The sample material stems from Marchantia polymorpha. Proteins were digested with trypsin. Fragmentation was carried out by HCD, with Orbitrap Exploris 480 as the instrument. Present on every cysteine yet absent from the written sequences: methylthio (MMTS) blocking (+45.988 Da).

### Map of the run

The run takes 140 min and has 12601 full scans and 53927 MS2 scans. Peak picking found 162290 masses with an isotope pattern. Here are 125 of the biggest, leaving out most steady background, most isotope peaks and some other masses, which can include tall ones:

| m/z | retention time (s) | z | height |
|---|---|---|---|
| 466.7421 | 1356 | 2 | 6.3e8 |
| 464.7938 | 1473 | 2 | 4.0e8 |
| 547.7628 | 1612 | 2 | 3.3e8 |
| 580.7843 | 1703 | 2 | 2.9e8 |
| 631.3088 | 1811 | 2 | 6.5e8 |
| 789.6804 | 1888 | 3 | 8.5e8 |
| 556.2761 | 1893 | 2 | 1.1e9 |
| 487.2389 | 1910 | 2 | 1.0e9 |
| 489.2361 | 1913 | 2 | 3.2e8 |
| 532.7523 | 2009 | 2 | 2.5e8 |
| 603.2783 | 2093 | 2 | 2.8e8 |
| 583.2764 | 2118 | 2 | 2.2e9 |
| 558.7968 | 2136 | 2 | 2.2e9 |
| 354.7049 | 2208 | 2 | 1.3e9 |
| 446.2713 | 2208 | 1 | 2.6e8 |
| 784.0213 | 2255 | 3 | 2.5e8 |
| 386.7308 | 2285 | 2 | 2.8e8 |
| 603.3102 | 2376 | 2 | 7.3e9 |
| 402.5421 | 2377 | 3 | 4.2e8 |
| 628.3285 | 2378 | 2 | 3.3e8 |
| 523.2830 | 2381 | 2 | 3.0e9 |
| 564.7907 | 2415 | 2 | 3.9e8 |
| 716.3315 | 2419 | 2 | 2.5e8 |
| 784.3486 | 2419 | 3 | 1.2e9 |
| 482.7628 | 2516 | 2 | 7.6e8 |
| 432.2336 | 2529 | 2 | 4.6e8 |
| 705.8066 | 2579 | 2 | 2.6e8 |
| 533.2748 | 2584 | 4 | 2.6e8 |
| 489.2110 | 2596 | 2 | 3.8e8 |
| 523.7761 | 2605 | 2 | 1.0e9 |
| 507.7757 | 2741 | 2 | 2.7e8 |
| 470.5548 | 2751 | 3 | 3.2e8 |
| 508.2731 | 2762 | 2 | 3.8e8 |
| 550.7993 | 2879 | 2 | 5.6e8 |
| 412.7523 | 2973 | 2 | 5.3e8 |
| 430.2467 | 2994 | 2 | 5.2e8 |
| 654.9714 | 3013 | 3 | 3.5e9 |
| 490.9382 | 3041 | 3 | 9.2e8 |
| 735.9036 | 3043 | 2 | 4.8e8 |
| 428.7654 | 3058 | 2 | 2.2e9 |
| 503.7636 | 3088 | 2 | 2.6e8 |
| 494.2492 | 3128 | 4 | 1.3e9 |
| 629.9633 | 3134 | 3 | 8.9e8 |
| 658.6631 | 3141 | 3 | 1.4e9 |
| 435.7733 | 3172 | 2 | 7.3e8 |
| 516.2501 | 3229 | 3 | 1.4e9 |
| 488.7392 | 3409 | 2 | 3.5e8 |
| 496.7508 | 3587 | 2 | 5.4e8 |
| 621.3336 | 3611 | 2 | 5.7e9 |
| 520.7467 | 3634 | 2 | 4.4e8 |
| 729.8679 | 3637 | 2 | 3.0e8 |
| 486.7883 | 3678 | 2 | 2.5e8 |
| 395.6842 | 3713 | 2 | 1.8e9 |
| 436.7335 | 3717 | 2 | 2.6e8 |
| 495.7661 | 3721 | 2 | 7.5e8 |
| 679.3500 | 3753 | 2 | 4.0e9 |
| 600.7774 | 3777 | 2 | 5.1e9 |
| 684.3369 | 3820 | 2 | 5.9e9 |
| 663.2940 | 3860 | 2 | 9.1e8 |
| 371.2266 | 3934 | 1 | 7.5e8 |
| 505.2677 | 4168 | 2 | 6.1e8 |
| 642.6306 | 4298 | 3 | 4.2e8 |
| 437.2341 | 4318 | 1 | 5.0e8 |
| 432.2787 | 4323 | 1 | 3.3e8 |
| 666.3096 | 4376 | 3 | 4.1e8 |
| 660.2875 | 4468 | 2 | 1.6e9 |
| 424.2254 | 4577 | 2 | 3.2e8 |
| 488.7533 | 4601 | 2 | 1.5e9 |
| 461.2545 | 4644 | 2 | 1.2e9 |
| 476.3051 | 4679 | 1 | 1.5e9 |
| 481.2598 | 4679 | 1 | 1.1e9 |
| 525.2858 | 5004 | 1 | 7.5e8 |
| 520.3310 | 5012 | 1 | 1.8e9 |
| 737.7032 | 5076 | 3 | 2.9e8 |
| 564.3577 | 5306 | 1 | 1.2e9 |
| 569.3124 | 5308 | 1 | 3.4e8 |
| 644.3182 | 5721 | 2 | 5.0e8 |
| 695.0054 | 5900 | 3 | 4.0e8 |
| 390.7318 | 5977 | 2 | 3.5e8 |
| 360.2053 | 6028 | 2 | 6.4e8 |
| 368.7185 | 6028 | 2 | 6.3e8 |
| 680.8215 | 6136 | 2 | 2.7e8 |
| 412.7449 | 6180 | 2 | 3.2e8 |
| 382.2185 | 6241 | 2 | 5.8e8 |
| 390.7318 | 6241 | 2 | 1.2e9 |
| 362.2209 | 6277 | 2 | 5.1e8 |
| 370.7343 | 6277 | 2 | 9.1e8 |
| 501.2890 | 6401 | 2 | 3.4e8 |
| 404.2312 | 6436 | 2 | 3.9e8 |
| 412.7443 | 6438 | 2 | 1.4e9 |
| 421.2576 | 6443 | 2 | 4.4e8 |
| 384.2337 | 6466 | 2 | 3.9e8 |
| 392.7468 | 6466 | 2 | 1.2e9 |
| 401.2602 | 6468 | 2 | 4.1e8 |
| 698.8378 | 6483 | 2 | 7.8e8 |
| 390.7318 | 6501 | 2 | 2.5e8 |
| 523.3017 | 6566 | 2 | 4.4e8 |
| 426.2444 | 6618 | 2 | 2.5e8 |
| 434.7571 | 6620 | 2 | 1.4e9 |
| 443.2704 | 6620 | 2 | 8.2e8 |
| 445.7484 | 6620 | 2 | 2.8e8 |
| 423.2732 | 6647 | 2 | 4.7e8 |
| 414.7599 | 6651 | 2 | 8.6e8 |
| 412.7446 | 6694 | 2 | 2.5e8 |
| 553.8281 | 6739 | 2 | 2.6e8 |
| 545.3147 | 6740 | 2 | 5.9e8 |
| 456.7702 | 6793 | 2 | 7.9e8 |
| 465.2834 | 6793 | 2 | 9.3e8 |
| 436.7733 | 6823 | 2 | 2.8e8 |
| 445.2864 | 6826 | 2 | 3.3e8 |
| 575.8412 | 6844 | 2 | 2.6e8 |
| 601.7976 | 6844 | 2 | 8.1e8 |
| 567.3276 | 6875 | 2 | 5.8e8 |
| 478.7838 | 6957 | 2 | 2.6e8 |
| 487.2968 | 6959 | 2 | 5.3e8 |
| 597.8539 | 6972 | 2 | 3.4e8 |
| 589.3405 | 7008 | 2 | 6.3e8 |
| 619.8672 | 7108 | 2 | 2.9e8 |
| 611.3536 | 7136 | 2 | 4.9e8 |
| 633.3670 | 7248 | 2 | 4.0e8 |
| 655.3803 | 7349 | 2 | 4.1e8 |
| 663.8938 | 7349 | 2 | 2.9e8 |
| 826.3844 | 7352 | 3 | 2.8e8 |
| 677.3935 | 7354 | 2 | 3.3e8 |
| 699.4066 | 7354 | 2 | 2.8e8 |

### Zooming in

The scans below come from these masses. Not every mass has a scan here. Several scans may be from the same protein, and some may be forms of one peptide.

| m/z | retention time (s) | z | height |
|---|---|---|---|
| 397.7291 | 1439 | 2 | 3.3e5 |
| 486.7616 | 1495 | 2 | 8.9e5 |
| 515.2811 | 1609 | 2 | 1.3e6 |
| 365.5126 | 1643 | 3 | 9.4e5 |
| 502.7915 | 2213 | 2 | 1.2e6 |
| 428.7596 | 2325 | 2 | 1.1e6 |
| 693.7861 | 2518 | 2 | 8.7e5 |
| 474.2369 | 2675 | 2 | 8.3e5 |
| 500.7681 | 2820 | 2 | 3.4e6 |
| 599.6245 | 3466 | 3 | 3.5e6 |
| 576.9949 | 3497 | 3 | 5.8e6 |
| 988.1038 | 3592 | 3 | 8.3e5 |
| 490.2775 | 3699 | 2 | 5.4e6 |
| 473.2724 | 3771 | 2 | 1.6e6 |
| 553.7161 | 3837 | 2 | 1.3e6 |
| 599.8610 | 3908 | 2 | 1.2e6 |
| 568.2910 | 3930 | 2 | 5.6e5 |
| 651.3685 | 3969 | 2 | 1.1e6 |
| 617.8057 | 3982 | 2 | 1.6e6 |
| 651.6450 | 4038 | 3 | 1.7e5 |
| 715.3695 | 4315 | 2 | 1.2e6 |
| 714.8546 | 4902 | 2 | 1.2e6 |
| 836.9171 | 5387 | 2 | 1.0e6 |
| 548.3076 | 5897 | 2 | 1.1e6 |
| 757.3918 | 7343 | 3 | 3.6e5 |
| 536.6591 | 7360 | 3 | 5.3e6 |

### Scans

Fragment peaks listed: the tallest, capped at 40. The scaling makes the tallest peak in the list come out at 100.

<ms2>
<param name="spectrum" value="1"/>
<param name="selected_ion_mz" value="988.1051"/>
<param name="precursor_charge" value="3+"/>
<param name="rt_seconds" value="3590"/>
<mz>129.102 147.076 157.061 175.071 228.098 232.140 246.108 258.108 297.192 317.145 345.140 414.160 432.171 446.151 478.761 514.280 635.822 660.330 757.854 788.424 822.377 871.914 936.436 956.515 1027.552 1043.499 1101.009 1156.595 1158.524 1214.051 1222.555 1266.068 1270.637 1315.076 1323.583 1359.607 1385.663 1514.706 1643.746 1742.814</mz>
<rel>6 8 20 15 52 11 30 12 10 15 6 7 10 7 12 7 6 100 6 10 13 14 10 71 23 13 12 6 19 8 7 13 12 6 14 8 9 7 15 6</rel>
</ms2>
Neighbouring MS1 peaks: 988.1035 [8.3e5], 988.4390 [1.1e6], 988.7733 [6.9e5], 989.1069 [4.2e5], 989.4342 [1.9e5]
Suggested sequence: SSAADSQDDLTEVEEDNEAPAKPTTEGR - 0.99
From: RNA helicase (Mp_5g09990, A0AAF6BGS3)
Fragment annotation:
- a2, 147.076
- b2-H2O, 157.061
- b2, 175.071
- b3-H2O, 228.098
- y2, 232.140
- b3, 246.108
- int. AAD, 258.108
- int. PAK, 297.192
- b4, 317.145
- int. SAAD, 345.140
- b5-H2O, 414.160
- b5, 432.171
- int. DSQD, 446.151
- y9++, 478.761
- y10++, 514.280
- y12++, 635.822
- y6, 660.330
- y14++, 757.854
- y7, 788.424
- y15++, 822.377
- y16++, 871.914
- y17++, 936.436
- y9, 956.515
- y10, 1027.552
- y19++, 1043.499
- y20++, 1101.009
- y11, 1156.595
- y21++, 1158.524
- y22-NH3++, 1214.051
- y22++, 1222.555
- y23++, 1266.068
- y12, 1270.637
- y24-NH3++, 1315.076
- y24++, 1323.583
- y13, 1385.663
- y14, 1514.706
- y15, 1643.746
- y16, 1742.814

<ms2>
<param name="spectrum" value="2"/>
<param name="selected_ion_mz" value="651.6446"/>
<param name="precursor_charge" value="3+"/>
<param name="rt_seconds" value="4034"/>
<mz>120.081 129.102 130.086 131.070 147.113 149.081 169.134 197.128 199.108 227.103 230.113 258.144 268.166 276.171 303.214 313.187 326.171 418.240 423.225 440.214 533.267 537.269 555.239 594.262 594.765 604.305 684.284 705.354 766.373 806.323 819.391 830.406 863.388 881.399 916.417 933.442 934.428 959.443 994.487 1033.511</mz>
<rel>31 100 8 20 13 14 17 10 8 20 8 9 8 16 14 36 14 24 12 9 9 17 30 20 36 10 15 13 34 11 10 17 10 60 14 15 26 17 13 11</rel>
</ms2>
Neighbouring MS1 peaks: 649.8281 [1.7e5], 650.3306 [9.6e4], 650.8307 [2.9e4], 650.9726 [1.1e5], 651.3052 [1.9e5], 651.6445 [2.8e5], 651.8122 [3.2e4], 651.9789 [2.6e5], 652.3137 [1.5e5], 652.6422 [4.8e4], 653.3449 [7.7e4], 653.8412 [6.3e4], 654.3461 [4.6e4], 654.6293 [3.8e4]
Suggested sequence: FKPEVNDELDTQNFEK - 0.99
From: a variant or close relative of non-specific serine/threonine protein kinase (Mp_1g14130, A0AAF6AQ00)
Fragment annotation:
- imm(F), 120.081
- y1-H2O, 129.102
- y1-NH3, 130.086
- y1, 147.113
- y2-H2O, 258.144
- b2, 276.171
- int. PEV, 326.171
- y3, 423.225
- int. PEVN, 440.214
- y4, 537.269
- int. PEVND, 555.239
- int. PEVNDE, 684.284
- y6, 766.373
- b7, 830.406
- y7-H2O, 863.388
- y7, 881.399
- b8, 959.443
- y8, 994.487

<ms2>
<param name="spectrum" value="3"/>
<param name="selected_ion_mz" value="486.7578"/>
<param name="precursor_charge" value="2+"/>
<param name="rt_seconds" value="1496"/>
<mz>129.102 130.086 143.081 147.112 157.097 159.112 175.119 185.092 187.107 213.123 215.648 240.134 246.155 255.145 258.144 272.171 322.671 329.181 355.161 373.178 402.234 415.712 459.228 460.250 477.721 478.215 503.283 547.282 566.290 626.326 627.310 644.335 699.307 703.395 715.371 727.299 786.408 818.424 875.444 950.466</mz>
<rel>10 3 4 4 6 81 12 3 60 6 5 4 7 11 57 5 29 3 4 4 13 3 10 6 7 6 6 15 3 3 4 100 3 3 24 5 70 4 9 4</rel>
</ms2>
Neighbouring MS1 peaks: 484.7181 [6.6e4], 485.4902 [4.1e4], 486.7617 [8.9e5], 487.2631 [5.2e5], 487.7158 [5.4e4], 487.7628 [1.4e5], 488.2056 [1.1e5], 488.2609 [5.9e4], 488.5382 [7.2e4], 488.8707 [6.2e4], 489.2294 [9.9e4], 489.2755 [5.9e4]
Suggested sequence: SVAAPSTSPR - 0.99
From: D-3-phosphoglycerate dehydrogenase (AXG93_1333s1150, A0A176WQX5)
Fragment annotation:
- int. AA, 143.081
- int. PS-CO, 157.097
- a2, 159.112
- y1, 175.119
- int. PS, 185.092
- b2, 187.107
- b3-H2O, 240.134
- y2-NH3, 255.145
- b3, 258.144
- y2, 272.171
- y6++, 322.671
- b4, 329.181
- y4, 460.250
- y5, 547.282
- y6-H2O, 626.326
- y6-NH3, 627.310
- y6, 644.335
- y7, 715.371
- y8, 786.408

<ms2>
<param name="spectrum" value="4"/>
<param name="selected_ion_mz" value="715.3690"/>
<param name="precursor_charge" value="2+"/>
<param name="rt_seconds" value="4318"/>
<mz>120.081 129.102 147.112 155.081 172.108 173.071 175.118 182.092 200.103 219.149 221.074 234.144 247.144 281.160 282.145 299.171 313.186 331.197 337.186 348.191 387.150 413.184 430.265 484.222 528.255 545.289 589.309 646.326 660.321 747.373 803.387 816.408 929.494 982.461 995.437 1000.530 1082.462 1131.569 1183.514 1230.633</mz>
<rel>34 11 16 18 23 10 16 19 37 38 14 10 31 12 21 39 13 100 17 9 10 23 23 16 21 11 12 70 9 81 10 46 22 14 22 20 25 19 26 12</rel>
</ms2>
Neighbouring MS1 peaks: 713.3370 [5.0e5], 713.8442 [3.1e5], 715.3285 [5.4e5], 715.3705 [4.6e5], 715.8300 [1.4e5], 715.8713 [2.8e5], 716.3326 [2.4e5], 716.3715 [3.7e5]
Suggested sequence: QAVMAIGVDDVPSK - 0.99
From: D-3-phosphoglycerate dehydrogenase (AXG93_1333s1150, A0A176WQX5)
Fragment annotation:
- y1-H2O, 129.102
- y1, 147.112
- a2, 172.108
- b2-H2O, 182.092
- b2, 200.103
- y2, 234.144
- b3-H2O, 281.160
- b3-NH3, 282.145
- b3, 299.171
- y3-H2O, 313.186
- y3, 331.197
- int. GVDD, 387.150
- b4-NH3, 413.184
- y4, 430.265
- b5-NH3, 484.222
- y5, 545.289
- y6, 660.321
- y8, 816.408
- y9, 929.494
- b10-H2O, 982.461
- y10, 1000.530
- y11, 1131.569
- y12, 1230.633

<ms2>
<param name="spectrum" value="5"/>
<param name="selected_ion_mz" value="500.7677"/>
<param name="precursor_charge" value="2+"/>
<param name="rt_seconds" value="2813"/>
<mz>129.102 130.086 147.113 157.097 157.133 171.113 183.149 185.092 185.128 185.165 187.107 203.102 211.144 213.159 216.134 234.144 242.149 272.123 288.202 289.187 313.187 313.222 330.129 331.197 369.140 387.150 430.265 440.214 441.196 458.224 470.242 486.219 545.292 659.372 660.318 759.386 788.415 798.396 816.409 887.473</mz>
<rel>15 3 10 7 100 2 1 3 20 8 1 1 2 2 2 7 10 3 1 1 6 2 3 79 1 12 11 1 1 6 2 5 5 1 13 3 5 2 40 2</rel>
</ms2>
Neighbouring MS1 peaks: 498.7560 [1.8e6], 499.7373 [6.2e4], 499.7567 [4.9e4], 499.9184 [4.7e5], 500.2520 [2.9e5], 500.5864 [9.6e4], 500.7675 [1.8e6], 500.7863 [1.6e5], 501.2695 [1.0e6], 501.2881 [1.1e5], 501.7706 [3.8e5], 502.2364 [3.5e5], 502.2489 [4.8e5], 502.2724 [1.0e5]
Relative to scan 4, the neutral mass is about 429.20 Da lighter. The peaks in common include scan 4's y1, y2, y3, y4, y5, y6 and y8.
Suggested sequence: AIGVDDVPSK - 0.99
From: D-3-phosphoglycerate dehydrogenase (AXG93_1333s1150, A0A176WQX5)
Fragment annotation:
- y1-H2O, 129.102
- y1-NH3, 130.086
- y1, 147.113
- int. GV, 157.097
- a2, 157.133
- int. IG, 171.113
- int. PS, 185.092
- b2, 185.128
- y2-H2O, 216.134
- y2, 234.144
- b3, 242.149
- int. GVD, 272.123
- y3-H2O, 313.187
- int. VDD, 330.129
- y3, 331.197
- int. GVDD, 387.150
- y4, 430.265
- y5, 545.292
- y6, 660.318
- y7, 759.386
- y8-H2O, 798.396
- y8, 816.409

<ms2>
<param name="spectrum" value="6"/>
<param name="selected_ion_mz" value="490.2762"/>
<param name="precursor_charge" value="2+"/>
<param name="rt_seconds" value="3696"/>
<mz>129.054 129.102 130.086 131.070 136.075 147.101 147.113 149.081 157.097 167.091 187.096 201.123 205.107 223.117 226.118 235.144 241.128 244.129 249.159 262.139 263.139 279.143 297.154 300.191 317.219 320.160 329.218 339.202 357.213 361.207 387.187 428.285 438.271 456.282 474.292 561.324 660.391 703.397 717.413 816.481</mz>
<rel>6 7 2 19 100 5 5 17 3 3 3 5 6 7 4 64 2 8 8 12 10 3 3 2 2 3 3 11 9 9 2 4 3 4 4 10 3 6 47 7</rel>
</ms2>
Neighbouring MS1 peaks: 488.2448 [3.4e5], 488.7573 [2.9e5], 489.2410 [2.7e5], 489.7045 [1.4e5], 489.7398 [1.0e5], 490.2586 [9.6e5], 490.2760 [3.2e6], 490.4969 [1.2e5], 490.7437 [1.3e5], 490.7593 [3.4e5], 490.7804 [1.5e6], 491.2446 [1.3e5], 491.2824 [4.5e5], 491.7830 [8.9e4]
Suggested sequence: YVGVSLVDK - 0.99
From: D-3-phosphoglycerate dehydrogenase (AXG93_1333s1150, A0A176WQX5)
Fragment annotation:
- y1-H2O, 129.102
- y1-NH3, 130.086
- imm(Y), 136.075
- y1, 147.113
- int. VG, 157.097
- int. SL, 201.123
- a2, 235.144
- y2-H2O, 244.129
- y2, 262.139
- b2, 263.139
- int. VSL, 300.191
- b3, 320.160
- int. GVSL, 357.213
- y3, 361.207
- y4-H2O, 456.282
- y4, 474.292
- y5, 561.324
- y6, 660.391
- y7, 717.413
- y8, 816.481

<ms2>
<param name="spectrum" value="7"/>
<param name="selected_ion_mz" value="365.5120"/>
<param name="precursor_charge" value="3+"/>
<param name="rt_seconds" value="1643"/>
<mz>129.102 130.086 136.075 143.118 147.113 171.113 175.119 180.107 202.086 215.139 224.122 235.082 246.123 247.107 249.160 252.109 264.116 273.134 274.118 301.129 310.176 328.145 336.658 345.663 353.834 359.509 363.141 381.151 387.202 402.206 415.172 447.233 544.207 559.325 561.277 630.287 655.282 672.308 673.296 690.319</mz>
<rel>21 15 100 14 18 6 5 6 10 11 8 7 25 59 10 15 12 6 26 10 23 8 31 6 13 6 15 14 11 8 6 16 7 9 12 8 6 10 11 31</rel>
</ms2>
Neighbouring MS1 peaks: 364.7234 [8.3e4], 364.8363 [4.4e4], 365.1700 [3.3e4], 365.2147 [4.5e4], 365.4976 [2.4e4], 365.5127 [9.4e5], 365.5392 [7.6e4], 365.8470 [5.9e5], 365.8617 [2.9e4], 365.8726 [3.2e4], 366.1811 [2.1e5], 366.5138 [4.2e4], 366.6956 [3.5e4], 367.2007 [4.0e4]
Suggested sequence: QYIENHYK - 0.99
From: non-specific serine/threonine protein kinase (Mp_1g14130, A0AAF6AQ00)
Fragment annotation:
- y1-H2O, 129.102
- y1-NH3, 130.086
- imm(Y), 136.075
- y1, 147.113
- y3++, 224.122
- int. NH, 252.109
- int. HY-CO, 273.134
- b2-H2O, 274.118
- int. HY, 301.129
- y2, 310.176
- y5-H2O++, 336.658
- y5++, 345.663
- precursor-H2O+++, 359.509
- int. ENH-H2O, 363.141
- int. ENH, 381.151
- b3-H2O, 387.202
- y6++, 402.206
- int. NHY, 415.172
- y3, 447.233
- y4, 561.277
- b5-H2O, 630.287
- y5-H2O, 672.308
- y5-NH3, 673.296
- y5, 690.319

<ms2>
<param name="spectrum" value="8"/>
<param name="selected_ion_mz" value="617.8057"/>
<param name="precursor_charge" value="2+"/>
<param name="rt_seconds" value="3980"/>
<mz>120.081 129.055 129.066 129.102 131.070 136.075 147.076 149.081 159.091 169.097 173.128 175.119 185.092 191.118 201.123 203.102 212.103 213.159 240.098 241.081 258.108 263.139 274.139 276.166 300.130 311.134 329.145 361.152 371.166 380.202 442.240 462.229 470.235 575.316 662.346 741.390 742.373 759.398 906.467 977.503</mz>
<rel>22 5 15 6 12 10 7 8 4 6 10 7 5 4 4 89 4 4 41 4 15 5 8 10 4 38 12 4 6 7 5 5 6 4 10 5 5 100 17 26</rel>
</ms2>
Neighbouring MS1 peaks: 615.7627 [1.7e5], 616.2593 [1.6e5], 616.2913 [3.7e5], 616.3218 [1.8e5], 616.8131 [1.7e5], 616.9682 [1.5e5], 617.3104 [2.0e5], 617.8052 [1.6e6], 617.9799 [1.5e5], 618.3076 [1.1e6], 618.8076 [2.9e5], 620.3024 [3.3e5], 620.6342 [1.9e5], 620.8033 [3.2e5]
Suggested sequence: EQAFPSLGETR - 0.99
From: RNA helicase (Mp_5g09990, A0AAF6BGS3)
Fragment annotation:
- imm(F), 120.081
- int. SL-CO, 173.128
- y1, 175.119
- int. PS, 185.092
- int. SL, 201.123
- b2-H2O, 240.098
- b2-NH3, 241.081
- b2, 258.108
- y2, 276.166
- b3-H2O, 311.134
- b3, 329.145
- y7++, 380.202
- y4, 462.229
- y5, 575.316
- y6, 662.346
- y7-H2O, 741.390
- y7-NH3, 742.373
- y7, 759.398
- y8, 906.467
- y9, 977.503

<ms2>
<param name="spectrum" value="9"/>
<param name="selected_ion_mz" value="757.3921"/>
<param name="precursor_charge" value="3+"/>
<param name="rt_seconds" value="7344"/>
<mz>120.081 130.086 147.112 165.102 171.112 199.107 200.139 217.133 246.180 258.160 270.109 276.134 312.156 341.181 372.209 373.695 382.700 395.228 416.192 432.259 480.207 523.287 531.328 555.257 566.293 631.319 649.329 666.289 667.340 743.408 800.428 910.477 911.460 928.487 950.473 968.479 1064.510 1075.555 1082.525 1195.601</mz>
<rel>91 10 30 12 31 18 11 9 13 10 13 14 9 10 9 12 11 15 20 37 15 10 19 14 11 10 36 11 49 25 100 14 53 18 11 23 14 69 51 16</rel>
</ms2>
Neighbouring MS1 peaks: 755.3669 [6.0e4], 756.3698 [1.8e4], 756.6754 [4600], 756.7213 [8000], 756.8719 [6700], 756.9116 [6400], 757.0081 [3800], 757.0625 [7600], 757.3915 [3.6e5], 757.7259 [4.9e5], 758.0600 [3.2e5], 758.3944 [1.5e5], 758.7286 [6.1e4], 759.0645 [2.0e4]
Suggested sequence: TPPVGAGSPFGNIFQGPDVWVK - 0.95
From: STI1 domain-containing protein (AXG93_2953s1090, A0A176WLB3)
Fragment annotation:
- imm(F), 120.081
- y1-NH3, 130.086
- y1, 147.112
- a2, 171.112
- b2, 199.107
- y2, 246.180
- int. GPD, 270.109
- int. FQ, 276.134
- int. PDV, 312.156
- y6++, 372.209
- b4, 395.228
- int. PFGN, 416.192
- y3, 432.259
- b6, 523.287
- y4, 531.328
- b8-H2O, 649.329
- b8, 667.340
- y6, 743.408
- y7, 800.428
- y8-H2O, 910.477
- b10, 911.460
- y8, 928.487
- b11-H2O, 950.473
- b11, 968.479
- b12-H2O, 1064.510
- y9, 1075.555
- b12, 1082.525
- b13, 1195.601

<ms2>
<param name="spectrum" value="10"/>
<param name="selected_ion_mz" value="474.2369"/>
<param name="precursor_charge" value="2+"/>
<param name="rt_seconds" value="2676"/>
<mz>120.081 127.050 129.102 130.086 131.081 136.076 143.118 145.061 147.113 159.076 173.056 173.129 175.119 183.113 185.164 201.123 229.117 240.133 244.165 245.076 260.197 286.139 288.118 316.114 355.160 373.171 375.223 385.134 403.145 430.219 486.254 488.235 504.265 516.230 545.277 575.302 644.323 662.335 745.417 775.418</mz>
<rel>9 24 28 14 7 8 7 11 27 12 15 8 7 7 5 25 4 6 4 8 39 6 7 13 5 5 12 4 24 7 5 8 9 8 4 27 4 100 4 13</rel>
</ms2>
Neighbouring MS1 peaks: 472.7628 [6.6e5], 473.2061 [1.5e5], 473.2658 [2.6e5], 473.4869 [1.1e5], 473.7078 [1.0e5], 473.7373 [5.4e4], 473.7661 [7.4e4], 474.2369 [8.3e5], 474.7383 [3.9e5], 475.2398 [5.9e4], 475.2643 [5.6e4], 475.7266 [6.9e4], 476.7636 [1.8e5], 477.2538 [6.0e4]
Suggested sequence: GDISAEDLK - 0.99
From: STI1 domain-containing protein (AXG93_2953s1090, A0A176WLB3)
Fragment annotation:
- y1-H2O, 129.102
- y1-NH3, 130.086
- int. SA-CO, 131.081
- a2, 145.061
- y1, 147.113
- int. SA, 159.076
- b2, 173.056
- int. IS-CO, 173.129
- int. IS-H2O, 183.113
- int. IS, 201.123
- int. DI, 229.117
- int. ED, 245.076
- y2, 260.197
- b3, 286.139
- int. SAE, 288.118
- int. AED, 316.114
- b4-H2O, 355.160
- b4, 373.171
- y3, 375.223
- int. SAED, 403.145
- y4-H2O, 486.254
- y4, 504.265
- y5, 575.302
- y6-H2O, 644.323
- y6, 662.335
- y7, 775.418

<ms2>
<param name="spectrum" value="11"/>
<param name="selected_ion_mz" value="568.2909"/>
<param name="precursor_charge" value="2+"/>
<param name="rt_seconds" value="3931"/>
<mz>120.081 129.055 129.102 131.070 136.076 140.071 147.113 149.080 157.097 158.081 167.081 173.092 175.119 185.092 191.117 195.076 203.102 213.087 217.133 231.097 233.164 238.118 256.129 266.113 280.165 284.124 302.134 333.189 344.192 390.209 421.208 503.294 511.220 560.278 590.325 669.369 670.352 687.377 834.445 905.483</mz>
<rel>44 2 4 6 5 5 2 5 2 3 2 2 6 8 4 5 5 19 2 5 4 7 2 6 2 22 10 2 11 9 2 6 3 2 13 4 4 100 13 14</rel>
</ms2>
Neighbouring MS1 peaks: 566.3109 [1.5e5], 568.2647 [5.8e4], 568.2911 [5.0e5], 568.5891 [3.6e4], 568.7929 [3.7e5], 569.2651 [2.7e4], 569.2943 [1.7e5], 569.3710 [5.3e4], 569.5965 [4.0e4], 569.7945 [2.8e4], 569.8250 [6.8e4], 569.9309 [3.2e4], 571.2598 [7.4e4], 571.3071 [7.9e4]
Suggested sequence: ETAFPSLGASR - 0.99
From: RNA helicase (Mp_5g09990, A0AAF6BGS3)
Fragment annotation:
- imm(F), 120.081
- int. PS-CO, 157.097
- int. PS-H2O, 167.081
- int. TA, 173.092
- y1, 175.119
- int. PS, 185.092
- a2, 203.102
- b2-H2O, 213.087
- b2, 231.097
- b3-H2O, 284.124
- b3, 302.134
- y3, 333.189
- y7++, 344.192
- y4, 390.209
- y5, 503.294
- y6, 590.325
- y7-H2O, 669.369
- y7-NH3, 670.352
- y7, 687.377
- y8, 834.445
- y9, 905.483

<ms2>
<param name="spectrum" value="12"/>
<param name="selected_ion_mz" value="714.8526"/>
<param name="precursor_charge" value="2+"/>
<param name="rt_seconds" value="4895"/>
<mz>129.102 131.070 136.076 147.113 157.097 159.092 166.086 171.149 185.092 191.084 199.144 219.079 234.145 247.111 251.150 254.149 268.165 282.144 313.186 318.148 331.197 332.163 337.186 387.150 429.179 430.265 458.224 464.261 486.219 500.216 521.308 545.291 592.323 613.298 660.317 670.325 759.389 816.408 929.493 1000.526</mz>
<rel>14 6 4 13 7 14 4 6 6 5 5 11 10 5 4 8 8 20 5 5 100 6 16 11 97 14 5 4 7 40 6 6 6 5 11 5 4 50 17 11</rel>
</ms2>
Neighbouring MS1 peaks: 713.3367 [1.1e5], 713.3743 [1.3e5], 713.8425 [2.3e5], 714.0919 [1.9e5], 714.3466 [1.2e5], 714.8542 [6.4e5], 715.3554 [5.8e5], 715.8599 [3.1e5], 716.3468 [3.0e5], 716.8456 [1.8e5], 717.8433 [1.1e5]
Relative to scan 4, this peptide measures about 1.03 Da lighter. The peaks in common include that scan's y2, y3, y4, y5, y6, y8, y9 and y10.
Suggested sequence: [Gln->pyro-Glu]-QAVM[Oxidation]AIGVDDVPSK - 0.99
From: D-3-phosphoglycerate dehydrogenase (AXG93_1333s1150, A0A176WQX5)
Fragment annotation:
- y1-H2O, 129.102
- y1, 147.113
- int. GV, 157.097
- int. PS, 185.092
- int. M[Oxidation]A-CO, 191.084
- int. M[Oxidation]A, 219.079
- y2, 234.145
- int. VM[Oxidation], 247.111
- a3, 254.149
- b3, 282.144
- y3-H2O, 313.186
- int. AVM[Oxidation], 318.148
- y3, 331.197
- int. M[Oxidation]AI, 332.163
- int. GVDD, 387.150
- b4, 429.179
- y4, 430.265
- b5, 500.216
- y5, 545.291
- b6, 613.298
- y6, 660.317
- b7, 670.325
- y7, 759.389
- y8, 816.408
- y9, 929.493
- y10, 1000.526

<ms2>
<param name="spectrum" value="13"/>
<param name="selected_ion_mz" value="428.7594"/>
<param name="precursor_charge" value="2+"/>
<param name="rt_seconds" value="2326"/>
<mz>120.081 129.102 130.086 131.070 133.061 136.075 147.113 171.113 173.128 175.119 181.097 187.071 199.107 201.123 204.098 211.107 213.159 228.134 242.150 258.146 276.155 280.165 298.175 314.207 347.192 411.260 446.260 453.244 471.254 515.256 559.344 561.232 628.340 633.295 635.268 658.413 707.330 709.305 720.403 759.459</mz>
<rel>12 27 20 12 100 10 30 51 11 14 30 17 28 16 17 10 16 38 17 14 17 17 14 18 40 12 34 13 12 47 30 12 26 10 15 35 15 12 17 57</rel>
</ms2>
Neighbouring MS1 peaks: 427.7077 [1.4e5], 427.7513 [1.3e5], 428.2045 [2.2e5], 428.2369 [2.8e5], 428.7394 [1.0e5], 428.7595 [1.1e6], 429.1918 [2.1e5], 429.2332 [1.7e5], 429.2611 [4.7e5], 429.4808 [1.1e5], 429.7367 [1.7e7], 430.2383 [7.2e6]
Suggested sequence: PTVLVAEK - 0.99
From: D-3-phosphoglycerate dehydrogenase (AXG93_1333s1150, A0A176WQX5)
Fragment annotation:
- y1-H2O, 129.102
- y1-NH3, 130.086
- y1, 147.113
- a2, 171.113
- int. TV-CO, 173.128
- b2-H2O, 181.097
- b2, 199.107
- int. TV, 201.123
- int. VL, 213.159
- y2-H2O, 258.146
- y2, 276.155
- b3-H2O, 280.165
- b3, 298.175
- int. TVL, 314.207
- y3, 347.192
- b4, 411.260
- y4, 446.260
- y5, 559.344
- y6, 658.413
- y7, 759.459

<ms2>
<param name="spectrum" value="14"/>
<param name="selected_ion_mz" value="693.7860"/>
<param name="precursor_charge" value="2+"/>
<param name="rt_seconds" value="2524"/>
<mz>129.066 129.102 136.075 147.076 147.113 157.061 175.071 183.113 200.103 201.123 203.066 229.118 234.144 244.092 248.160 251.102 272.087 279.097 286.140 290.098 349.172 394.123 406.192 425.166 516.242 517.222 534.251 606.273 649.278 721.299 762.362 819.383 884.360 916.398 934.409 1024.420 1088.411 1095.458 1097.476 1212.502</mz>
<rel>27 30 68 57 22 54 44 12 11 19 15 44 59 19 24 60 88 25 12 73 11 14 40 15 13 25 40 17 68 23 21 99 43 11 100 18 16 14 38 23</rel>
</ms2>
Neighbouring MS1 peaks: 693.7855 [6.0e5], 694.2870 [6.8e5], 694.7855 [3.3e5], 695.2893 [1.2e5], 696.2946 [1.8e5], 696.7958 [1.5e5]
Suggested sequence: SSDYDGLDQGDSK - 0.99
From: 1-phosphatidylinositol 4-kinase (AXG93_461s1110, A0A176VDU4)
Fragment annotation:
- y1-H2O, 129.102
- imm(Y), 136.075
- a2, 147.076
- y1, 147.113
- b2-H2O, 157.061
- b2, 175.071
- int. LD-CO, 201.123
- int. SD, 203.066
- int. LD, 229.118
- y2, 234.144
- int. DQ, 244.092
- int. DY-CO, 251.102
- b3-H2O, 272.087
- int. DY, 279.097
- int. DGL, 286.140
- b3, 290.098
- y3, 349.172
- int. DYD, 394.123
- y4, 406.192
- y5-H2O, 516.242
- y5-NH3, 517.222
- y5, 534.251
- y6, 649.278
- y7, 762.362
- y8, 819.383
- y9-H2O, 916.398
- y9, 934.409
- y10, 1097.476
- y11, 1212.502

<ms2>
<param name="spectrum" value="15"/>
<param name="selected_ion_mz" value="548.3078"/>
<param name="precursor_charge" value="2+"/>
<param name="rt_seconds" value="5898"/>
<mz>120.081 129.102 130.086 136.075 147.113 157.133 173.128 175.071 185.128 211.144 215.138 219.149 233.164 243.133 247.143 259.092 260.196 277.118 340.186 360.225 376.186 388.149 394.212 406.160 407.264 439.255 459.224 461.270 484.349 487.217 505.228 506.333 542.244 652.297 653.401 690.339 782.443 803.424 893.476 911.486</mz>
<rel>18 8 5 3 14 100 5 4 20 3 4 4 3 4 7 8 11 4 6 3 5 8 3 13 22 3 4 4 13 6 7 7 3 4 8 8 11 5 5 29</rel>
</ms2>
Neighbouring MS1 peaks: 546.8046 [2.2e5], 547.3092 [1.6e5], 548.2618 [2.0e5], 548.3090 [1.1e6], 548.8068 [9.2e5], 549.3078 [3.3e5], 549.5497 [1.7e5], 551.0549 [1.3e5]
Suggested sequence: AIEEFVFLK - 0.99
From: D-3-phosphoglycerate dehydrogenase (AXG93_1333s1150, A0A176WQX5)
Fragment annotation:
- imm(F), 120.081
- y1-H2O, 129.102
- y1-NH3, 130.086
- y1, 147.113
- a2, 157.133
- b2, 185.128
- int. IE-CO, 215.138
- int. FV-CO, 219.149
- int. IE, 243.133
- int. FV, 247.143
- int. EE, 259.092
- y2, 260.196
- int. EF, 277.118
- int. VFL, 360.225
- int. EFV, 376.186
- int. EEF-H2O, 388.149
- int. FVF, 394.212
- int. EEF, 406.160
- y3, 407.264
- int. EEFV, 505.228
- y4, 506.333
- y5, 653.401
- y6, 782.443
- y7-H2O, 893.476
- y7, 911.486

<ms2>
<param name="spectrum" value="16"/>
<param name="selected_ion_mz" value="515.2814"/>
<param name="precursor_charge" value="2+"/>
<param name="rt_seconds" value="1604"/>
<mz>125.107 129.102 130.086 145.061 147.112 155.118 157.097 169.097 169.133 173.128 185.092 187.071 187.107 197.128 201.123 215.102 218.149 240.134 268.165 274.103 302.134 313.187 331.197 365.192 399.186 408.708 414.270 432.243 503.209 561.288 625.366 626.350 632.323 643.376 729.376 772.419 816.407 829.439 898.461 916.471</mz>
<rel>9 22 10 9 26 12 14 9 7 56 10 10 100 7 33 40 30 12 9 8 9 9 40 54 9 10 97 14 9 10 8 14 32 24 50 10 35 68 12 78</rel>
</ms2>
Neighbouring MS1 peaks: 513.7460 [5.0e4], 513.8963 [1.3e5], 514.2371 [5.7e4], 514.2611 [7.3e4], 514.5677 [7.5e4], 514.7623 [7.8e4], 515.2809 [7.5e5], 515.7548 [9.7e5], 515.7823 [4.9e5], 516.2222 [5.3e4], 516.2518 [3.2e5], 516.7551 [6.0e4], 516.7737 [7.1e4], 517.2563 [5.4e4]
Suggested sequence: LSGEQTPVAK - 0.99
From: 1-phosphatidylinositol 4-kinase (AXG93_461s1110, A0A176VDU4)
Fragment annotation:
- y1-H2O, 129.102
- y1-NH3, 130.086
- int. SG, 145.061
- y1, 147.112
- int. PV-CO, 169.133
- a2, 173.128
- int. GE, 187.071
- int. PV, 197.128
- b2, 201.123
- y2, 218.149
- b3-H2O, 240.134
- int. PVA, 268.165
- int. SGE, 274.103
- y6-H2O++, 313.187
- y4, 414.270
- y6-H2O, 625.366
- y6-NH3, 626.350
- y6, 643.376
- y7, 772.419
- y8, 829.439
- y9-H2O, 898.461
- y9, 916.471
Likely interfering peptide: DVSPAETPSK, 2+, precursor 515.76. Ions: b2 215.102, b3 302.134, y3 331.197, b4 399.186, y4 432.243, y5 561.288, y6 632.323, y7 729.376, y8 816.407

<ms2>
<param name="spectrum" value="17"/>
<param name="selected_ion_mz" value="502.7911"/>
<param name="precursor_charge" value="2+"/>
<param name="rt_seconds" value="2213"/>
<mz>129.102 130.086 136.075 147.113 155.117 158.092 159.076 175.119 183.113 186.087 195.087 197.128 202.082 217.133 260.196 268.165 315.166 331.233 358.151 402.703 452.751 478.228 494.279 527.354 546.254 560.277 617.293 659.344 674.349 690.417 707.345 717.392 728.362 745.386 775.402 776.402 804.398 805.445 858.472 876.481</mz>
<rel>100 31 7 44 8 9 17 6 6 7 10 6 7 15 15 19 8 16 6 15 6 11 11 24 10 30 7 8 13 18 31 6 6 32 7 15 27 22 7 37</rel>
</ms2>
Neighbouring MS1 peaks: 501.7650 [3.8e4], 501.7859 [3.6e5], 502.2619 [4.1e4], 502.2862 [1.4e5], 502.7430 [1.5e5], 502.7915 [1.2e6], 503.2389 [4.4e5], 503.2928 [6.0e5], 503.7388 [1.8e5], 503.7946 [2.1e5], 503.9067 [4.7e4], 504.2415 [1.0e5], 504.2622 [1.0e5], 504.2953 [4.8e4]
Suggested sequence: KADYPVAIK - 0.99
From: STI1 domain-containing protein (AXG93_2953s1090, A0A176WLB3)
Fragment annotation:
- y1-H2O, 129.102
- y1-NH3, 130.086
- imm(Y), 136.075
- y1, 147.113
- b2-NH3, 183.113
- int. PV, 197.128
- y2, 260.196
- int. PVA, 268.165
- b3, 315.166
- y3, 331.233
- b4, 478.228
- precursor-NH3++, 494.279
- y5, 527.354
- b6, 674.349
- y6, 690.417
- a7, 717.392
- b7-NH3, 728.362
- b7, 745.386
- y7, 805.445
- b8, 858.472
- y8, 876.481

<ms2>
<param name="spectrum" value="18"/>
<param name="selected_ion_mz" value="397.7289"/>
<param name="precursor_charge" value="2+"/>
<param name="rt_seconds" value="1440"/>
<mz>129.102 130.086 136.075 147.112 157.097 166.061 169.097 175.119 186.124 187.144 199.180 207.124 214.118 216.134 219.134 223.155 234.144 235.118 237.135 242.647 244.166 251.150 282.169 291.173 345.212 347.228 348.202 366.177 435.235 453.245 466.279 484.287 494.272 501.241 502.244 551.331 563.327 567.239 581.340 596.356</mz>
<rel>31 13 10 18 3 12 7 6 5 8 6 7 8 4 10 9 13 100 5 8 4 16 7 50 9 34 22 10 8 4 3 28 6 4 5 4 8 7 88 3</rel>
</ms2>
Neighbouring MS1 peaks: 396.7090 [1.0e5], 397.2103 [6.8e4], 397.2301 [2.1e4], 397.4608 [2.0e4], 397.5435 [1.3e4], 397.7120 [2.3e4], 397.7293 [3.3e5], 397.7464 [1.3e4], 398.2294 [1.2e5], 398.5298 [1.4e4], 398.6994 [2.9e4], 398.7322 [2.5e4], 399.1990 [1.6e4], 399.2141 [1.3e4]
Suggested sequence: GGVPHLSK - 0.98
From: D-3-phosphoglycerate dehydrogenase (AXG93_1333s1150, A0A176WQX5)
Fragment annotation:
- y1-H2O, 129.102
- y1-NH3, 130.086
- y1, 147.112
- int. GV, 157.097
- a3, 186.124
- int. PH-CO, 207.124
- b3, 214.118
- y2-H2O, 216.134
- int. HL-CO, 223.155
- y2, 234.144
- int. PH, 235.118
- y4++, 242.647
- int. HL, 251.150
- y5-H2O++, 282.169
- y5++, 291.173
- y3, 347.228
- int. PHL, 348.202
- int. PHLS, 435.235
- y4-H2O, 466.279
- y4, 484.287
- y5-H2O, 563.327
- y5, 581.340

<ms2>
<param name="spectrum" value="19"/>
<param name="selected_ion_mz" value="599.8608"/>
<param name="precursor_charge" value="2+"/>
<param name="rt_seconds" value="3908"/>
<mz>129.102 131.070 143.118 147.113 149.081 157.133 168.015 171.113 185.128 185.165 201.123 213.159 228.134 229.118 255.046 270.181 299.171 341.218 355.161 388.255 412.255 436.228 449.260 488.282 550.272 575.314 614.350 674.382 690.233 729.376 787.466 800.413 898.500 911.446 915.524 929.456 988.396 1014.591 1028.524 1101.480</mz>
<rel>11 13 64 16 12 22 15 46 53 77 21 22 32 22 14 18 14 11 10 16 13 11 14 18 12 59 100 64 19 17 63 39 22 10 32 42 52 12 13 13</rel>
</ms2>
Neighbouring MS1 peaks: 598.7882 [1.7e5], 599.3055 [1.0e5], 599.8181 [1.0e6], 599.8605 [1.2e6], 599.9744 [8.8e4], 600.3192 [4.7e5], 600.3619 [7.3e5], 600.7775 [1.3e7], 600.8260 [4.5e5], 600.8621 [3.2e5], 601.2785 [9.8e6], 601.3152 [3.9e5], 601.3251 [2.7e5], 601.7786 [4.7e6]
Suggested sequence: LAVQLVSGGAGVK - 0.99
From: D-3-phosphoglycerate dehydrogenase (AXG93_1333s1150, A0A176WQX5)
Fragment annotation:
- y1-H2O, 129.102
- y1, 147.113
- a2, 157.133
- b2, 185.128
- int. AGV, 228.134
- int. AVQ, 299.171
- int. VQL, 341.218
- b4, 412.255
- y10-H2O++, 449.260
- y6, 488.282
- y7, 575.314
- y8, 674.382
- y9, 787.466
- y10-NH3, 898.500
- y10, 915.524
- y11, 1014.591

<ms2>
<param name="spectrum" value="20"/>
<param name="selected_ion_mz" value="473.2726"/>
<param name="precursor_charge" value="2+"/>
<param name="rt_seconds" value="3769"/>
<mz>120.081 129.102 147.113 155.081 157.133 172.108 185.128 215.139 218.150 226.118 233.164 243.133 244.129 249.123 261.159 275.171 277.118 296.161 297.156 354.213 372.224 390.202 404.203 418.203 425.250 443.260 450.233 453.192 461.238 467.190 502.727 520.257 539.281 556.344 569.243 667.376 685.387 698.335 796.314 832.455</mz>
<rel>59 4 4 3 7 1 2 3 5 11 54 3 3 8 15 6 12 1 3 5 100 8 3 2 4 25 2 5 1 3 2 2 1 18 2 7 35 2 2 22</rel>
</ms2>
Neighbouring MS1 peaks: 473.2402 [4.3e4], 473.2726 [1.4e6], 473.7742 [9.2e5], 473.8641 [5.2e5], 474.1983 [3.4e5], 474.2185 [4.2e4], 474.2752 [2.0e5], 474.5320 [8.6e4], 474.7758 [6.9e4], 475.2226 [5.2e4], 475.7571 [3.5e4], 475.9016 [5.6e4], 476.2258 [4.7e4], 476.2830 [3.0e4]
Suggested sequence: IFEIAPGAK - 0.99
From: Globin domain-containing protein (AXG93_1112s1240, A0A176WAI3)
Fragment annotation:
- imm(F), 120.081
- y1-H2O, 129.102
- y1, 147.113
- int. PG, 155.081
- int. IA-CO, 157.133
- int. IA, 185.128
- int. EI-CO, 215.139
- y2, 218.150
- int. APG, 226.118
- a2, 233.164
- int. EI, 243.133
- int. FE-CO, 249.123
- b2, 261.159
- y3, 275.171
- int. FE, 277.118
- int. APGA, 297.156
- y4-H2O, 354.213
- y4, 372.224
- b3, 390.202
- y5, 443.260
- int. FEIA, 461.238
- y6, 556.344
- y7-H2O, 667.376
- y7, 685.387
- y8, 832.455

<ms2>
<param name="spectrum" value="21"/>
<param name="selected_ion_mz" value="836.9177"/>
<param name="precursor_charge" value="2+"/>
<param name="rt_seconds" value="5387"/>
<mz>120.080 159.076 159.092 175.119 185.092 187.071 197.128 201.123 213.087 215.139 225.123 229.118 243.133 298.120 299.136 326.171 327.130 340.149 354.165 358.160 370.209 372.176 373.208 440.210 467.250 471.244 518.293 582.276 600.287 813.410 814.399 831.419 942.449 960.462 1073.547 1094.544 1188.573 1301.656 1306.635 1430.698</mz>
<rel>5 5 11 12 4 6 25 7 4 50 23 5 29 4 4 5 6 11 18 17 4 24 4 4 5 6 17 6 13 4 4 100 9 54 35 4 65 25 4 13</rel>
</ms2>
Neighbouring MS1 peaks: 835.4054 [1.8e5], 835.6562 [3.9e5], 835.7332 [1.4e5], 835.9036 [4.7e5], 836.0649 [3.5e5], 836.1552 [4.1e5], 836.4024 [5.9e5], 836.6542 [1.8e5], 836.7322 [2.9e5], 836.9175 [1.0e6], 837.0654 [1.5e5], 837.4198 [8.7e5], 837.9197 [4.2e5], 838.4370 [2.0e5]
Suggested sequence: EIEIDIEPTDTIER - 0.99
From: Ubiquitin-like domain-containing protein (AXG93_4876s1040, A0A176WDN4)
Fragment annotation:
- y1, 175.119
- int. ID-CO, 201.123
- a2, 215.139
- b2-H2O, 225.123
- int. ID, 229.118
- b2, 243.133
- int. EID-H2O, 340.149
- b3-H2O, 354.165
- int. EID, 358.160
- b3, 372.176
- b4-H2O, 467.250
- int. IEID, 471.244
- y4, 518.293
- b5-H2O, 582.276
- b5, 600.287
- y7-H2O, 813.410
- y7-NH3, 814.399
- y7, 831.419
- y8-H2O, 942.449
- y8, 960.462
- y9, 1073.547
- y10, 1188.573
- y11, 1301.656
- y12, 1430.698

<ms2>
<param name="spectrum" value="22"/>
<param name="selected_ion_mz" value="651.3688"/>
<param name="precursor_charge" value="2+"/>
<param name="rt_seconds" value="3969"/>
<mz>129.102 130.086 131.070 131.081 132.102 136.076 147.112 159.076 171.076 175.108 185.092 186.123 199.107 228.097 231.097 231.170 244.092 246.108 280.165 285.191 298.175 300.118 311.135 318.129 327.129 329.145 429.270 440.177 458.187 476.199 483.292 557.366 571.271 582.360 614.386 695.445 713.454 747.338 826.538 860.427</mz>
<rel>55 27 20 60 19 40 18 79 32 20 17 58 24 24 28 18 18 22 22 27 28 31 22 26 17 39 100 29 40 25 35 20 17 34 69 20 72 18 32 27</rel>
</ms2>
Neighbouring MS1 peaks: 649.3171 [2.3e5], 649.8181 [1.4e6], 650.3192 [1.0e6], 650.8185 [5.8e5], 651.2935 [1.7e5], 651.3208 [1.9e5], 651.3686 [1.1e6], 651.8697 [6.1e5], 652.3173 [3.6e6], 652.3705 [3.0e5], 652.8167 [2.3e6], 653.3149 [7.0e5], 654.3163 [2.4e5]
Suggested sequence: SASTEIVGKPTVL - 0.99
From: D-3-phosphoglycerate dehydrogenase (AXG93_1333s1150, A0A176WQX5)
Fragment annotation:
- a2, 131.081
- y1, 132.102
- b2, 159.076
- int. GK, 186.123
- int. PT, 199.107
- b3-H2O, 228.097
- int. TE, 231.097
- y2, 231.170
- b3, 246.108
- int. PTV-H2O, 280.165
- int. VGK, 285.191
- int. PTV, 298.175
- int. STE-H2O, 300.118
- int. STE, 318.129
- b4-H2O, 329.145
- y4, 429.270
- b5-H2O, 458.187
- b5, 476.199
- y5, 557.366
- b6-H2O, 571.271
- y6, 614.386
- y7-H2O, 695.445
- y7, 713.454
- y8, 826.538

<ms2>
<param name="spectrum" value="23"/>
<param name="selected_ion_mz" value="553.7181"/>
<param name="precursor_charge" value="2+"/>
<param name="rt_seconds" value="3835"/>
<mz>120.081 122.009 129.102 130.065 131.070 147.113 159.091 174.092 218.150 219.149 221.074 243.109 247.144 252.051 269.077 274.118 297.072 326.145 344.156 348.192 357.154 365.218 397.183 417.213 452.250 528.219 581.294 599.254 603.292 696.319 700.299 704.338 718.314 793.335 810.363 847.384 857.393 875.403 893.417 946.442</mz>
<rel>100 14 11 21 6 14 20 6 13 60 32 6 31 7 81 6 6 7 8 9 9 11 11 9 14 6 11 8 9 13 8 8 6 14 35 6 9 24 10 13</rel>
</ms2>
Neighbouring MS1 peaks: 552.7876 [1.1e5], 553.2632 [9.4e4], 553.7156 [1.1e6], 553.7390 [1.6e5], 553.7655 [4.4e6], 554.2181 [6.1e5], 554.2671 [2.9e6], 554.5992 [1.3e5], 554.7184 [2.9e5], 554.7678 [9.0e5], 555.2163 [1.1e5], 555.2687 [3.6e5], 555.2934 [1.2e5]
Suggested sequence: CFNDESFAK - 0.99
From: D-3-phosphoglycerate dehydrogenase (AXG93_1333s1150, A0A176WQX5)
Fragment annotation:
- imm(F), 120.081
- a1, 122.009
- y1-H2O, 129.102
- y1, 147.113
- y2, 218.150
- a2, 269.077
- b2, 297.072
- y3-NH3, 348.192
- y3, 365.218
- y4, 452.250
- y5, 581.294
- y6, 696.319
- y7-NH3, 793.335
- y7, 810.363

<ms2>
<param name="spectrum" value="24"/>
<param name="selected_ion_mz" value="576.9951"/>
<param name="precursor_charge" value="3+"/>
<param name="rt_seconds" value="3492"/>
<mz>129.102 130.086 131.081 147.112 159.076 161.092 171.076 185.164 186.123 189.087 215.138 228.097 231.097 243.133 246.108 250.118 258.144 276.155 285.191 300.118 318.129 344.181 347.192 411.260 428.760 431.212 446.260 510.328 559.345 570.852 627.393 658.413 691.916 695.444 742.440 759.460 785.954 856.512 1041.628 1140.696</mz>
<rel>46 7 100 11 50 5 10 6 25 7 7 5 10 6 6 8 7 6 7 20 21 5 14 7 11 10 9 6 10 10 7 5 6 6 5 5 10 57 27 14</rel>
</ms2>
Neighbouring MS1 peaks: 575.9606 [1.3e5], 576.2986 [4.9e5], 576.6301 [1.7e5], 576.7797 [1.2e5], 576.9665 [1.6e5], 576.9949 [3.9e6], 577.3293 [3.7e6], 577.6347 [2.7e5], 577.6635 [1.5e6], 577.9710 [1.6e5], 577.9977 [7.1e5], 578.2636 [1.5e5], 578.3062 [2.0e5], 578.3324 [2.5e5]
Against scan 22, the neutral mass is about 427.24 Da heavier. Shared peaks include that scan's b2 and b3. Moved by the same mass: scan 22's y1 to 559.345 (y5 here), y2 to 658.413 (y6 here), y4 to 856.512 (y8 here), y6 to 1041.628 (y10 here), y7 to 1140.696 (y11 here).
Suggested sequence: SASTEIVGKPTVLVAEK - 0.99
From: D-3-phosphoglycerate dehydrogenase (AXG93_1333s1150, A0A176WQX5)
Fragment annotation:
- y1-H2O, 129.102
- y1-NH3, 130.086
- a2, 131.081
- y1, 147.112
- b2, 159.076
- int. ST-CO, 161.092
- int. ST-H2O, 171.076
- int. GK, 186.123
- int. ST, 189.087
- int. EI-CO, 215.138
- b3-H2O, 228.097
- int. TE, 231.097
- int. EI, 243.133
- b3, 246.108
- y2-H2O, 258.144
- y2, 276.155
- int. VGK, 285.191
- int. STE-H2O, 300.118
- int. STE, 318.129
- int. TEI, 344.181
- y3, 347.192
- int. PTVL, 411.260
- y8++, 428.760
- int. STEI, 431.212
- y4, 446.260
- int. PTVLV, 510.328
- y5, 559.345
- y11++, 570.852
- y12++, 627.393
- y6, 658.413
- y13++, 691.916
- y14++, 742.440
- y7, 759.460
- y15++, 785.954
- y8, 856.512
- y10, 1041.628
- y11, 1140.696

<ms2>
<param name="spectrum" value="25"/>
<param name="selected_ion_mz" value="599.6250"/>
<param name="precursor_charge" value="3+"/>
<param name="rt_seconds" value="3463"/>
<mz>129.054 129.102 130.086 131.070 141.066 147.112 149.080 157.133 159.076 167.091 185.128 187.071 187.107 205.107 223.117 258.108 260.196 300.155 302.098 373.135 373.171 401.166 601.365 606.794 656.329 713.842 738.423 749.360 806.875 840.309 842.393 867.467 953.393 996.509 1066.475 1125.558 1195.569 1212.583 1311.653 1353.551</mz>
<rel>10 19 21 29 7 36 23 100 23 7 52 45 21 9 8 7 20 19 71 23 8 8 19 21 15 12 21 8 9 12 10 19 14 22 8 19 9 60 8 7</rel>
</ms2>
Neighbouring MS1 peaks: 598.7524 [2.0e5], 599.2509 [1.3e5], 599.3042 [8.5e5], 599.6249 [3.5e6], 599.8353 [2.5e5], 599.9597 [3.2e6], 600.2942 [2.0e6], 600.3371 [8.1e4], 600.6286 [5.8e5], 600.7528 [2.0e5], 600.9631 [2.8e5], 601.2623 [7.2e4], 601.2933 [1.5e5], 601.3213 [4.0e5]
Suggested sequence: LADADVSEEEHNNLLK - 0.99
From: non-specific serine/threonine protein kinase (Mp_1g14130, A0AAF6AQ00)
Fragment annotation:
- y1-H2O, 129.102
- y1-NH3, 130.086
- y1, 147.112
- a2, 157.133
- int. AD-CO, 159.076
- b2, 185.128
- int. AD, 187.071
- int. VS, 187.107
- int. ADA, 258.108
- y2, 260.196
- b3, 300.155
- int. DAD, 302.098
- int. ADAD, 373.135
- int. ADVS, 373.171
- int. DADV, 401.166
- y5, 601.365
- y10++, 606.794
- y11++, 656.329
- y12++, 713.842
- y6, 738.423
- y13++, 749.360
- y14++, 806.875
- y15++, 842.393
- y7, 867.467
- y8, 996.509
- y9, 1125.558
- y10, 1212.583
- y11, 1311.653

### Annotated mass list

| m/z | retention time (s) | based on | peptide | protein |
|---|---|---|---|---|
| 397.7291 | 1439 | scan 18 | GGVPHLSK | D-3-phosphoglycerate dehydrogenase (A0A176WQX5) |
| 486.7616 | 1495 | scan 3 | SVAAPSTSPR | D-3-phosphoglycerate dehydrogenase (A0A176WQX5) |
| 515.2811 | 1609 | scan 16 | LSGEQTPVAK | 1-phosphatidylinositol 4-kinase (A0A176VDU4) |
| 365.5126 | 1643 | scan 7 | QYIENHYK | non-specific serine/threonine protein kinase (A0AAF6AQ00) |
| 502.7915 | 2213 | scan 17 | KADYPVAIK | STI1 domain-containing protein (A0A176WLB3) |
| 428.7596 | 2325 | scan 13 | PTVLVAEK | D-3-phosphoglycerate dehydrogenase (A0A176WQX5) |
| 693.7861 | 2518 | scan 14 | SSDYDGLDQGDSK | 1-phosphatidylinositol 4-kinase (A0A176VDU4) |
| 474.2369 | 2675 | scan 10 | GDISAEDLK | STI1 domain-containing protein (A0A176WLB3) |
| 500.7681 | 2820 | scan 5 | AIGVDDVPSK | D-3-phosphoglycerate dehydrogenase (A0A176WQX5) |
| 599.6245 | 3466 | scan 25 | LADADVSEEEHNNLLK | non-specific serine/threonine protein kinase (A0AAF6AQ00) |
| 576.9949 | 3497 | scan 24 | SASTEIVGKPTVLVAEK | D-3-phosphoglycerate dehydrogenase (A0A176WQX5) |
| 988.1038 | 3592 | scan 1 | SSAADSQDDLTEVEEDNEAPAKPTTEGR | RNA helicase (A0AAF6BGS3) |
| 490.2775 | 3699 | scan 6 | YVGVSLVDK | D-3-phosphoglycerate dehydrogenase (A0A176WQX5) |
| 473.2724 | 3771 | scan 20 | IFEIAPGAK | Globin domain-containing protein (A0A176WAI3) |
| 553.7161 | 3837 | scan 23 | CFNDESFAK | D-3-phosphoglycerate dehydrogenase (A0A176WQX5) |
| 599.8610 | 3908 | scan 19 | LAVQLVSGGAGVK | D-3-phosphoglycerate dehydrogenase (A0A176WQX5) |
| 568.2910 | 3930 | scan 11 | ETAFPSLGASR | RNA helicase (A0AAF6BGS3) |
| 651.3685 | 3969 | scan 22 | SASTEIVGKPTVL | D-3-phosphoglycerate dehydrogenase (A0A176WQX5) |
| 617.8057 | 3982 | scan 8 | EQAFPSLGETR | RNA helicase (A0AAF6BGS3) |
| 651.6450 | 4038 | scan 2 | FKPEVNDELDTQNFEK | a variant or close relative of non-specific serine/threonine protein kinase (A0AAF6AQ00) |
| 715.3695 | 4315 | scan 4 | QAVMAIGVDDVPSK | D-3-phosphoglycerate dehydrogenase (A0A176WQX5) |
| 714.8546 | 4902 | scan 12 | [Gln->pyro-Glu]-QAVM[Oxidation]AIGVDDVPSK | D-3-phosphoglycerate dehydrogenase (A0A176WQX5) |
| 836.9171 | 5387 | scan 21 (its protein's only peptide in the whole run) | EIEIDIEPTDTIER | Ubiquitin-like domain-containing protein (A0A176WDN4) (rests on one peptide) |
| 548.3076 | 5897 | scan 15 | AIEEFVFLK | D-3-phosphoglycerate dehydrogenase (A0A176WQX5) |
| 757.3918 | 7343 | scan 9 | TPPVGAGSPFGNIFQGPDVWVK | STI1 domain-containing protein (A0A176WLB3) |
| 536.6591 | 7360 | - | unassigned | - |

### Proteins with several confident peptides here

- Scans 1, 8 and 11: 3 peptides of RNA helicase (Mp_5g09990, A0AAF6BGS3). These scans cover residues 344-354, 378-388 and 733-760 of its 1646 residues.
- Scans 2, 7 and 25: 3 peptides of non-specific serine/threonine protein kinase (Mp_1g14130, A0AAF6AQ00) or of its close relatives.
- Scans 3, 4, 5, 6, 12, 13, 15, 18, 19, 22, 23 and 24: 11 peptides of D-3-phosphoglycerate dehydrogenase (AXG93_1333s1150, A0A176WQX5). These scans cover residues 71-97, 221-229, 299-307, 426-438, 537-544, 597-610 and 621-629 of its 630 residues.
- Scans 9, 10 and 17: 3 peptides of STI1 domain-containing protein (AXG93_2953s1090, A0A176WLB3). These scans cover residues 263-284, 551-559 and 667-675 of its 735 residues.
- Scans 14 and 16: 2 peptides of 1-phosphatidylinositol 4-kinase (AXG93_461s1110, A0A176VDU4). These scans cover residues 221-233 and 269-278 of its 2075 residues.